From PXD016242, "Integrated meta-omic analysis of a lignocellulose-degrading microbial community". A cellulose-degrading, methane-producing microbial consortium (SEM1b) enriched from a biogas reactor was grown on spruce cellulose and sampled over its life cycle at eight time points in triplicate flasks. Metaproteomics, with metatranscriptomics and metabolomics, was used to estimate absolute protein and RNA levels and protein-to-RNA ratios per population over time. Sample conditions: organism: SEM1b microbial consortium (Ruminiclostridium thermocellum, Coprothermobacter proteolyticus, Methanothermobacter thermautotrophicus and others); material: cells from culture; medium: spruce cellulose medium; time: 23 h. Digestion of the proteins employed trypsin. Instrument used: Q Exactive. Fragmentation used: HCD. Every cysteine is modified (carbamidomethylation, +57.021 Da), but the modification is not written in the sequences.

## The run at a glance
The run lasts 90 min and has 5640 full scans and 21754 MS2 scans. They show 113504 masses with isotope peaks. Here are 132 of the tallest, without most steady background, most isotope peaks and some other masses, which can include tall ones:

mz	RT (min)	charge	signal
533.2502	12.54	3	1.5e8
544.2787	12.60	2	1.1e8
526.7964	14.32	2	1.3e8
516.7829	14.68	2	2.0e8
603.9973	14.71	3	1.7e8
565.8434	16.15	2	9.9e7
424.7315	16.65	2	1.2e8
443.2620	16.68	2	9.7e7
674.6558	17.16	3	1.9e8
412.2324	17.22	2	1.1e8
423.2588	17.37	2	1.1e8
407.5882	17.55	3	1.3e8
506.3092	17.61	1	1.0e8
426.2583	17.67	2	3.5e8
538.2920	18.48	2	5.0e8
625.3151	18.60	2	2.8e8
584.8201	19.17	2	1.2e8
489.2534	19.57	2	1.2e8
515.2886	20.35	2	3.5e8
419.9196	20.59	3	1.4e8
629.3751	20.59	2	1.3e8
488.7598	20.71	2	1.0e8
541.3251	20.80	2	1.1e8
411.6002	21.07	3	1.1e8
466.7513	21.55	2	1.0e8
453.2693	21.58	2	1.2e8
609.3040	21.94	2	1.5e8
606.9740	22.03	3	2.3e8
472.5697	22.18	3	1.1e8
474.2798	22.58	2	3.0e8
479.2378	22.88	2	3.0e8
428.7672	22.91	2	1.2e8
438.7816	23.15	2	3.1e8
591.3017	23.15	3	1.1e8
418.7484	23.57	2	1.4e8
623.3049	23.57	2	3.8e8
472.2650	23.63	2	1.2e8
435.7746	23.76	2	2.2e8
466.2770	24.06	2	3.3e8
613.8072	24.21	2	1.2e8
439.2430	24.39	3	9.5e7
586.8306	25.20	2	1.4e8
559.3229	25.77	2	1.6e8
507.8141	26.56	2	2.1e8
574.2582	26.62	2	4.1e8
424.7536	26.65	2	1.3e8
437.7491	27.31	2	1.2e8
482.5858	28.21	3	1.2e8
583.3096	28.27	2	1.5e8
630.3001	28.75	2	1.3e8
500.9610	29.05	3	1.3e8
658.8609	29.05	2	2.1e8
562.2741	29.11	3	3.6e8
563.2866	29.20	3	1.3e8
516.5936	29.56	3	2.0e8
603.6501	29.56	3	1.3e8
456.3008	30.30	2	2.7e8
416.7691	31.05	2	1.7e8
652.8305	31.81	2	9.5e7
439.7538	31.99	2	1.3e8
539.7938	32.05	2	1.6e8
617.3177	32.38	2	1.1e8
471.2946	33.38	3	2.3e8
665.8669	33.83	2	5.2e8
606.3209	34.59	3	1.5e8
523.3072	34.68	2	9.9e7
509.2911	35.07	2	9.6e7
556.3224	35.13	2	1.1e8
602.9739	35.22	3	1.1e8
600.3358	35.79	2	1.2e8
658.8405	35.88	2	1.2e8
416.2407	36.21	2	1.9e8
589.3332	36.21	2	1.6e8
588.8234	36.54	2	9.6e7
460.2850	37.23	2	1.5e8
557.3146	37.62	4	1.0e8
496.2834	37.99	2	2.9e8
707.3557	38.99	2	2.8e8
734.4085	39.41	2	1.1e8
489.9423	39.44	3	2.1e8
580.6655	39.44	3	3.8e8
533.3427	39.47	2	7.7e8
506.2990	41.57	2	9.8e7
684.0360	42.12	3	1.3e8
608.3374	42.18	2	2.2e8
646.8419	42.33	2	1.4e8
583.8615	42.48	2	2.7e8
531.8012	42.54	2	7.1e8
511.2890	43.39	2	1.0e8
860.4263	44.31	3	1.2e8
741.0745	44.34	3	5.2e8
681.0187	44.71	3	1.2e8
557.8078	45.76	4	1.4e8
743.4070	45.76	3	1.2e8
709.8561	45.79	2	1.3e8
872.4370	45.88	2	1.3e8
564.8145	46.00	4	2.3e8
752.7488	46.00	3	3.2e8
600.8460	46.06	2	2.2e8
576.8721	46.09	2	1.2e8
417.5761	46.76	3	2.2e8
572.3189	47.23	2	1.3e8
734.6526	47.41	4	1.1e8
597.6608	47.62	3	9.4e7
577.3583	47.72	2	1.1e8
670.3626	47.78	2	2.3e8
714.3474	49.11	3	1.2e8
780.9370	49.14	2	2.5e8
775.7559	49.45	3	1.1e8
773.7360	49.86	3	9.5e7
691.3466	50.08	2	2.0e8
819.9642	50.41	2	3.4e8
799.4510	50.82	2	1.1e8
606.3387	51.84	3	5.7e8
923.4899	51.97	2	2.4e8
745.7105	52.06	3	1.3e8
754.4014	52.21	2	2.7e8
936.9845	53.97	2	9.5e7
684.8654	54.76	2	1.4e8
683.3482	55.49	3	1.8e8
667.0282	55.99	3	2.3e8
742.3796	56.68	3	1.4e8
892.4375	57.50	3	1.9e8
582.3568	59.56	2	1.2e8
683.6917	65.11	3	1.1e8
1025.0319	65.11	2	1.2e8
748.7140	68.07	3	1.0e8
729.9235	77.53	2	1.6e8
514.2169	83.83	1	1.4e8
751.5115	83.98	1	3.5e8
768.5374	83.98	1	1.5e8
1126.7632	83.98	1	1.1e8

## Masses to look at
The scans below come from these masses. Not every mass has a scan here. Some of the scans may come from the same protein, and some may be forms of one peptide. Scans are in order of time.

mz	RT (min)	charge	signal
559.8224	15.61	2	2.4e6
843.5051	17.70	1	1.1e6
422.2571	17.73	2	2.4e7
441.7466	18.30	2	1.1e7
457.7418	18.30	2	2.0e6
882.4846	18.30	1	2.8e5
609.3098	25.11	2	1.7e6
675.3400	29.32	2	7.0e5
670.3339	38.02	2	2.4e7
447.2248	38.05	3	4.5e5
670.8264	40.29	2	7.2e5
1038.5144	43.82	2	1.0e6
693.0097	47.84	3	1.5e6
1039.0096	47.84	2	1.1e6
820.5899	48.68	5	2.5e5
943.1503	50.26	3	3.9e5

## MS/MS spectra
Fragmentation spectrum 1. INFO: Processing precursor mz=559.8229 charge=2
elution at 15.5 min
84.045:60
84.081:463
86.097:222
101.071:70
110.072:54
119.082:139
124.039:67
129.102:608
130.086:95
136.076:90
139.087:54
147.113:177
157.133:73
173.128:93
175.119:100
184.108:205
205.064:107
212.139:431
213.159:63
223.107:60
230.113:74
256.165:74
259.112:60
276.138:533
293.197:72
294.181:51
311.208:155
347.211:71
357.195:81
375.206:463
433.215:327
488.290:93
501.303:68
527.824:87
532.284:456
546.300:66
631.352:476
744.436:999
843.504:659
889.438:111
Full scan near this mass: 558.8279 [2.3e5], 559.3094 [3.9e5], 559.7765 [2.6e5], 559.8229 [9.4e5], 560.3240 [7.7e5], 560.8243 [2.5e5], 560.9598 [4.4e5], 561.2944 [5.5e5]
Fragment assignments: 744.44 = y8+; 843.50 = y9+; 276.14 = b2+; 631.35 = y7+; 375.21 = b3+; 84.08 = immonium K-NH3; 532.28 = y6+; 212.14 = b2-CH4SO+; 433.22 = y5+; 86.10 = immonium L/I; 311.21 = b3-CH4SO+; 175.12 = y1+; 488.29 = b4+; 527.82 = parent-CH4SO++; 357.20 = b3-H2O+; 256.17 = int. VVG; 347.21 = a3+; 213.16 = int. VL; 259.11 = b2-NH3+; 294.18 = b5++
Proposed peptides:
1. M(+15.99)KVLVVGSGGR, probability 0.99
From: Phosphoribosylamine--glycine ligase (purD, A3DEU8, Acetivibrio thermocellus)

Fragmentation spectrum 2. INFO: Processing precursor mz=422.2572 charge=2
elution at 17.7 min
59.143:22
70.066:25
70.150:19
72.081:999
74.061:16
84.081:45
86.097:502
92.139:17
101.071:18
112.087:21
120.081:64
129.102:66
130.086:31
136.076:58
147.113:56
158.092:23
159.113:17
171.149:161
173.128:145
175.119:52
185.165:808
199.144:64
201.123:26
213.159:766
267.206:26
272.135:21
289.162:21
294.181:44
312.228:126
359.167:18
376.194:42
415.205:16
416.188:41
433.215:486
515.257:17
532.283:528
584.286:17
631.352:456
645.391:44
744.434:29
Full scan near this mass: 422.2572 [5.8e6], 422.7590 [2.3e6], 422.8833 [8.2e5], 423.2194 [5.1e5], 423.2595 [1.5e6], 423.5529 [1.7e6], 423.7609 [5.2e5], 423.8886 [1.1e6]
Compared with scan 1, the neutral mass is about 275.13 Da lighter. Shared peaks include scan 1's y1+, y5+, y6+, y7+ and y8+. Moved by the same mass: that scan's b4+ to 213.16 (b2+ here).
Fragment assignments: 72.08 = immonium V; 185.17 = a2+; 213.16 = b2+; 532.28 = y6+; 86.10 = immonium L/I; 433.22 = y5+; 631.35 = y7+; 171.15 = int. VV-CO; 312.23 = b3+; 199.14 = int. VV; 175.12 = y1+; 376.19 = y4+; 416.19 = y5-NH3+; 744.43 = y8+; 158.09 = y1-NH3+; 289.16 = y3+; 112.09 = immonium R-NH3; 272.14 = y3-NH3+; 359.17 = y4-NH3+; 515.26 = y6-NH3+; 415.21 = y5-H2O+
Proposed peptides:
1. VLVVGSGGR, probability 0.99
From: Phosphoribosylamine--glycine ligase (purD, A3DEU8, Acetivibrio thermocellus)

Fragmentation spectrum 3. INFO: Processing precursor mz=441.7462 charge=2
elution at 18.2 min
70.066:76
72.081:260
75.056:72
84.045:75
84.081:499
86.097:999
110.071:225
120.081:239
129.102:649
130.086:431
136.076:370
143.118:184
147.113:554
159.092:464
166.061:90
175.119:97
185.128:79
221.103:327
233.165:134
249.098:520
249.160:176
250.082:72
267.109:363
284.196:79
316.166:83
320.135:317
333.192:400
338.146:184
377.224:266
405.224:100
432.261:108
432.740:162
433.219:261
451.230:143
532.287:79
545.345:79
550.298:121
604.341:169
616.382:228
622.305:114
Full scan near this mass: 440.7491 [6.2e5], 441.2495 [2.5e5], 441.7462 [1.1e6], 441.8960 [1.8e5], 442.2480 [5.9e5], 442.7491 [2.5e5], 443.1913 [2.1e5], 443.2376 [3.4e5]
Fragment assignments: 86.10 = immonium L/I; 129.10 = y1-H2O+; 147.11 = y1+; 249.10 = b2-H2O+; 84.08 = immonium K-NH3; 159.09 = immonium W; 130.09 = y1-NH3+; 333.19 = y2+; 267.11 = b2+; 320.14 = b3-H2O+; 377.22 = y6++; 433.22 = b4-H2O+; 72.08 = immonium V; 616.38 = y5+; 110.07 = immonium H; 338.15 = b3+; 432.74 = parent-H2O++; 451.23 = b4+; 550.30 = b5+; 432.26 = y3+; 316.17 = y2-NH3+; 532.29 = b5-H2O+; 545.35 = y4+; 284.20 = int. ALV; 185.13 = int. AL; 84.05 = immonium E-H2O
Proposed peptides:
1. EHALVWK, probability 0.95
From: Phosphoribosylamine--glycine ligase (purD, A3DEU8, Acetivibrio thermocellus)

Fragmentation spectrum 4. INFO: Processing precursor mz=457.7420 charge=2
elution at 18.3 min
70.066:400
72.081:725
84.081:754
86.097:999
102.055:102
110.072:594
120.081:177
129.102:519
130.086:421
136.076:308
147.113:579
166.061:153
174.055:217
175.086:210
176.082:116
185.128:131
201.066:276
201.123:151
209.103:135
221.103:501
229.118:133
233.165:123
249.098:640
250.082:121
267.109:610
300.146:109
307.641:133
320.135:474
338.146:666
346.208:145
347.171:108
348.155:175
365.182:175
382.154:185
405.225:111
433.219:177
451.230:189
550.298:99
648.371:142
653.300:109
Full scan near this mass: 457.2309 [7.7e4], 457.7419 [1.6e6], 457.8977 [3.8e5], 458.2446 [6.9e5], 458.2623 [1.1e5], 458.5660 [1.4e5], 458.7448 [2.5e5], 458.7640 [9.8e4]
Relative to scan 3, this peptide measures about 31.99 Da heavier. Recurring here: scan 3's b2+, b3+, b4+, b5+ and y1+. Moved by the same mass: that scan's y2+ to 365.18, y5+ to 648.37.
Fragment assignments: 86.10 = immonium L/I; 84.08 = immonium K-NH3; 72.08 = immonium V; 338.15 = b3+; 249.10 = b2-H2O+; 267.11 = b2+; 110.07 = immonium H; 147.11 = y1+; 129.10 = y1-H2O+; 320.14 = b3-H2O+; 130.09 = y1-NH3+; 451.23 = b4+; 433.22 = b4-H2O+; 348.16 = y2-NH3+; 365.18 = y2+; 648.37 = y5+; 209.10 = int. HA; 185.13 = int. AL; 347.17 = y2-H2O+; 102.06 = a1+; 550.30 = b5+
Proposed peptides:
1. EHALVW(+31.99)K, probability 0.85
From: Phosphoribosylamine--glycine ligase (purD, A3DEU8, Acetivibrio thermocellus)

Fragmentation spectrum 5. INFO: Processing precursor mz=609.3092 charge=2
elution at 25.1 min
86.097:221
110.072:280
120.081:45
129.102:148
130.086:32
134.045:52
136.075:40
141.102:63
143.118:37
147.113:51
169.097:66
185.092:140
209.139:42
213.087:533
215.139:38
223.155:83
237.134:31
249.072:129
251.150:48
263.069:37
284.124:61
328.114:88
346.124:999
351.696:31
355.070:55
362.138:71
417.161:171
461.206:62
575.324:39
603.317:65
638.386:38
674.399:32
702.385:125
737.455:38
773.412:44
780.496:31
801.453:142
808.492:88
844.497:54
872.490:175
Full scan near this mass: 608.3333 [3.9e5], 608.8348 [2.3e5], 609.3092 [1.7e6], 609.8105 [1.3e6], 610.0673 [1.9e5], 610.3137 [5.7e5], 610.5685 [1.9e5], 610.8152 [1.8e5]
Fragment assignments: 346.12 = y3+; 213.09 = int. PD; 86.10 = immonium L/I; 872.49 = b8+; 417.16 = y4+; 801.45 = b7+; 185.09 = int. PD-CO; 249.07 = y2+; 702.39 = b6+; 808.49 = b8-CH4SO+; 328.11 = y3-H2O+; 362.14 = int. DM(+15.99)V; 169.10 = int. AP; 603.32 = b5+; 141.10 = int. AP-CO; 461.21 = int. DM(+15.99)VV; 284.12 = int. APD; 844.50 = a8+; 134.05 = y1+; 575.32 = a5+; 638.39 = b6-CH4SO+; 737.46 = b7-CH4SO+; 263.07 = int. DM(+15.99); 351.70 = b6++
Proposed peptides:
1. KIDM(+15.99)VVVAPDD, probability 0.99
From: Phosphoribosylamine--glycine ligase (purD, A3DEU8, Acetivibrio thermocellus)

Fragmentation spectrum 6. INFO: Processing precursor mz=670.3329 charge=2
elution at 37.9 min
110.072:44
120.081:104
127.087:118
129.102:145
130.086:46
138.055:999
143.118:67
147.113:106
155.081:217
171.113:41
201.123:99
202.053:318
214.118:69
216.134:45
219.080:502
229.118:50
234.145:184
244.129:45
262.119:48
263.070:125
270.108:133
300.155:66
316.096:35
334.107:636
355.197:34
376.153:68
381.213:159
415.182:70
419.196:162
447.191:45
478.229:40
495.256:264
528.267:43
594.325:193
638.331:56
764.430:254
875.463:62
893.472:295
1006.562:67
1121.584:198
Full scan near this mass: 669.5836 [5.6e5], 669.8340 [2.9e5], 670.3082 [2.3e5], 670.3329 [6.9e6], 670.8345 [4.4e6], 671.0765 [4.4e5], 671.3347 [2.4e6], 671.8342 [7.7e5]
Fragment assignments: 334.11 = b3+; 219.08 = b2+; 893.47 = y8+; 495.26 = y4+; 764.43 = y7+; 155.08 = b2-CH4SO+; 1121.58 = y10+; 594.33 = y5+; 234.15 = y2+; 419.20 = a4+; 381.21 = y3+; 129.10 = y1-H2O+; 270.11 = b3-CH4SO+; 263.07 = int. M(+15.99)D; 147.11 = y1+; 120.08 = immonium F; 201.12 = int. DI-CO; 415.18 = int. DIEG; 214.12 = int. VN; 376.15 = int. M(+15.99)DI; 1006.56 = y9+; 143.12 = int. GI-CO; 300.16 = int. IEG; 875.46 = y8-H2O+; 638.33 = parent-CH4SO++; 229.12 = int. DI; 262.12 = int. NF; 130.09 = y1-NH3+; 447.19 = b4+; 216.13 = y2-H2O+; 171.11 = int. GI; 478.23 = y4-NH3+; 316.10 = b3-H2O+
Proposed peptides:
1. AM(+15.99)DIEGIVNFSK, probability 0.99
From: Phosphoribosylamine--glycine ligase (purD, A3DEU8, Acetivibrio thermocellus)

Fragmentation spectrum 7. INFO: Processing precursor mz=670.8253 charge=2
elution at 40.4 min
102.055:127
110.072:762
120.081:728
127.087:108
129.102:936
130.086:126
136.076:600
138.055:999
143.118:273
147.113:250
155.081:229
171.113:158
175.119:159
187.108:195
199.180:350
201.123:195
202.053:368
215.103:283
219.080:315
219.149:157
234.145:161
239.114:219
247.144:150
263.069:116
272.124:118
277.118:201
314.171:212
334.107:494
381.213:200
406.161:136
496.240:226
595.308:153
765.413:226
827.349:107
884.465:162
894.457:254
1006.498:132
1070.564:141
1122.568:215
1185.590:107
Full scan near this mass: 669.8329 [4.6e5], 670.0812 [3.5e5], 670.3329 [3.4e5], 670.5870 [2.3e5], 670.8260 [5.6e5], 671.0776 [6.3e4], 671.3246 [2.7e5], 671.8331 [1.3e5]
Against scan 6, the neutral mass is about 0.98 Da heavier. Recurring here: scan 6's b2+, b3+, y1+, y2+ and y3+. Moved by the same mass: that scan's y4+ to 496.24, y5+ to 595.31, y7+ to 765.41, y8+ to 894.46, y10+ to 1122.57.
Fragment assignments: 129.10 = y1-H2O+; 120.08 = immonium F; 334.11 = b3+; 219.08 = b2+; 894.46 = y8+; 147.11 = y1+; 155.08 = b2-CH4SO+; 496.24 = y4+; 765.41 = y7+; 1122.57 = y10+; 381.21 = y3+; 234.15 = y2+; 595.31 = y5+; 102.06 = immonium E; 130.09 = y1-NH3+
Proposed peptides:
1. AM(+15.99)DIEGIVN(+0.98)FSK, probability 0.99
From: Phosphoribosylamine--glycine ligase (purD, A3DEU8, Acetivibrio thermocellus)

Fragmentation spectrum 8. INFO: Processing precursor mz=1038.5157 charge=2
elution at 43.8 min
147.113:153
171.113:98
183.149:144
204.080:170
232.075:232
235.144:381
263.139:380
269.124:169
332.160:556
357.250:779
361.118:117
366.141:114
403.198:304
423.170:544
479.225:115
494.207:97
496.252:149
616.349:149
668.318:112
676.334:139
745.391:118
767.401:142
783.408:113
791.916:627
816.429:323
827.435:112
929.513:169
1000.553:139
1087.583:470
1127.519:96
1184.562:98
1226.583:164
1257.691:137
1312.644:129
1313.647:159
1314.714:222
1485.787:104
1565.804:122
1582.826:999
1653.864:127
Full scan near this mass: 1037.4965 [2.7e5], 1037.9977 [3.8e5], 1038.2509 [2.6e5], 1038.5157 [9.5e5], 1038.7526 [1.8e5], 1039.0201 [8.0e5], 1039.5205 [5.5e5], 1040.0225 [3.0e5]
Fragment assignments: 1582.83 = y16+; 357.25 = y3+; 791.92 = y16++; 423.17 = b3+; 1087.58 = y10+; 235.14 = a2+; 263.14 = b2+; 816.43 = y7+; 232.08 = int. CA; 1314.71 = y13+; 204.08 = int. CA-CO; 269.12 = int. PGN; 929.51 = y8+; 147.11 = y1+; 496.25 = int. PGNGGI; 616.35 = y5+; 1000.55 = y9+; 1257.69 = y12+; 1653.86 = y17+; 1565.80 = y16-NH3+; 745.39 = y6+; 361.12 = int. AEC; 783.41 = y16-NH3++; 827.44 = y17++; 171.11 = int. GI; 494.21 = b4+
Proposed peptides:
1. VYCAPGNGGISAIAECVPIK, probability 0.99
From: Phosphoribosylamine--glycine ligase (purD, A3DEU8, Acetivibrio thermocellus)

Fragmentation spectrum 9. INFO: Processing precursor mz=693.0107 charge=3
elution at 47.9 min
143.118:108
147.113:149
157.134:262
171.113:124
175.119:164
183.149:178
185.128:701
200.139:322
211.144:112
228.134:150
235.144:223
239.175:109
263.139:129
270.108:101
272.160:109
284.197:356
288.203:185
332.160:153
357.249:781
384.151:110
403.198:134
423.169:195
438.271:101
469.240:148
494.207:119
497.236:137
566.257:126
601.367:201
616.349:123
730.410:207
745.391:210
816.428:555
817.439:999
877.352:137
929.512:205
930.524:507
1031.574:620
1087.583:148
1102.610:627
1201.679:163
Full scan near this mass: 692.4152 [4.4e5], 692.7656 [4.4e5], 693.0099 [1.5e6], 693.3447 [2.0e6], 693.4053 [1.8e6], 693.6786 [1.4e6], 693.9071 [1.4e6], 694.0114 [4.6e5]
Against scan 8, this peptide measures about 0.99 Da heavier. Shared peaks include that scan's b4+, y1+, y3+, y5+, y6+, y7+, y8+ and y10+.
Fragment assignments: 357.25 = y3+; 816.43 = y7+; 235.14 = a2+; 745.39 = y6+; 929.51 = y8+; 423.17 = b3+; 228.13 = int. GGI; 147.11 = y1+; 1087.58 = y10+; 497.24 = int. PGN(+0.98)GGI; 877.35 = b9+; 263.14 = b2+; 616.35 = y5+; 494.21 = b4+; 384.15 = int. PGN(+0.98)GG; 272.16 = int. ISA; 270.11 = int. PGN(+0.98)
Proposed peptides:
1. VYCAPGN(+0.98)GGISAIAECVPIK, probability 0.90
From: Phosphoribosylamine--glycine ligase (purD, A3DEU8, Acetivibrio thermocellus)

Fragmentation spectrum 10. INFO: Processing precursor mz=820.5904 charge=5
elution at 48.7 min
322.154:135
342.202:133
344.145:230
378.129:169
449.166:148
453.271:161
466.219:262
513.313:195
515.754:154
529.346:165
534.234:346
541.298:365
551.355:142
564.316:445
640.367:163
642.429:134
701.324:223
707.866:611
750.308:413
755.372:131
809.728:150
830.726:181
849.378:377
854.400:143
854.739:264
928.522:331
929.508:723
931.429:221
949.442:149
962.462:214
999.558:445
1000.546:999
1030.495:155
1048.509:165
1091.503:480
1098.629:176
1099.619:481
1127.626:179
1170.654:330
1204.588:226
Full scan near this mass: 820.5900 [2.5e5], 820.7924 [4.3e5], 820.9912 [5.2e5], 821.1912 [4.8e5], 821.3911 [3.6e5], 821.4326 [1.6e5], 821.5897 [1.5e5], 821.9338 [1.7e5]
Fragment assignments: nothing assigned
Proposed peptides: unassigned

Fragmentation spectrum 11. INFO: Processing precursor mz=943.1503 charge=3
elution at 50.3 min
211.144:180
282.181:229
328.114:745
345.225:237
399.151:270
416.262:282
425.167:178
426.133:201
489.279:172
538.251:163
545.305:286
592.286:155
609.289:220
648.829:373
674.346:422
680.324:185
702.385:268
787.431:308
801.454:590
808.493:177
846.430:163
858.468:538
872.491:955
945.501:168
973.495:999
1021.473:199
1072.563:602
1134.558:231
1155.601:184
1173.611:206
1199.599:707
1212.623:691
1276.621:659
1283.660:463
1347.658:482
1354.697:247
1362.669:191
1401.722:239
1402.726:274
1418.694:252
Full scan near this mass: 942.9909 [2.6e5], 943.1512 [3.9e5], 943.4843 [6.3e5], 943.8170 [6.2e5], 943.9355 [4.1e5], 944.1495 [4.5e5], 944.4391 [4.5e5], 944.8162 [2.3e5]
Against scan 5, this peptide measures about 1609.83 Da heavier. The peaks in common include scan 5's b6+, b7+ and b8+.
Fragment assignments: 973.50 = y9+; 872.49 = b8+; 328.11 = int. PDD; 1199.60 = b11+; 1212.62 = y12-CH4SO+; 1276.62 = y12+; 1072.56 = y10+; 801.45 = b7+; 858.47 = y8+; 1347.66 = y13+; 1283.66 = y13-CH4SO+; 674.35 = y6+; 648.83 = b12++; 787.43 = y7+; 545.31 = y5+; 416.26 = y4+; 399.15 = int. APDD; 702.39 = b6+; 1418.69 = y14+; 1354.70 = y14-CH4SO+; 345.23 = y3+; 282.18 = int. PLA; 609.29 = int. PDDPLA; 1155.60 = y11-CH4SO+; 211.14 = int. PL; 425.17 = int. PDDP; 808.49 = b8-CH4SO+; 538.25 = int. PDDPL
Proposed peptides:
1. KIDM(+15.99)VVVAPDDPLAAGM(+15.99)VDALEEAGIR, probability 0.99
From: Phosphoribosylamine--glycine ligase (purD, A3DEU8, Acetivibrio thermocellus)

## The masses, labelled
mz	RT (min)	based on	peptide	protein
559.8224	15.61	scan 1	M(+15.99)KVLVVGSGGR	purD
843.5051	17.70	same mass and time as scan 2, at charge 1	VLVVGSGGR	purD
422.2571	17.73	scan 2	VLVVGSGGR	purD
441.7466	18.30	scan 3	EHALVWK	purD
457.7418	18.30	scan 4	EHALVW(+31.99)K	purD
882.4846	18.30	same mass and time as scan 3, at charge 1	EHALVWK	purD
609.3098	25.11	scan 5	KIDM(+15.99)VVVAPDD	purD
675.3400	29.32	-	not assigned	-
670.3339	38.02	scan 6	AM(+15.99)DIEGIVNFSK	purD
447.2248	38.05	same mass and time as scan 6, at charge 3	AM(+15.99)DIEGIVNFSK	purD
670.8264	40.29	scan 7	AM(+15.99)DIEGIVN(+0.98)FSK	purD
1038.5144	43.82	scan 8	VYCAPGNGGISAIAECVPIK	purD
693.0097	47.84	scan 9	VYCAPGN(+0.98)GGISAIAECVPIK	purD
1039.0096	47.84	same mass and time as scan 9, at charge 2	VYCAPGN(+0.98)GGISAIAECVPIK	purD
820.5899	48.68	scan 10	not assigned	-
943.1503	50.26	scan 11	KIDM(+15.99)VVVAPDDPLAAGM(+15.99)VDALEEAGIR	purD

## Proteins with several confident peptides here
- Scans 1, 2, 3, 4, 5, 6, 7, 8, 9 and 11: 7 peptides of Phosphoribosylamine--glycine ligase (purD, A3DEU8, Acetivibrio thermocellus). These scans cover residues 1-18, 28-59 and 62-88 of its 419 residues.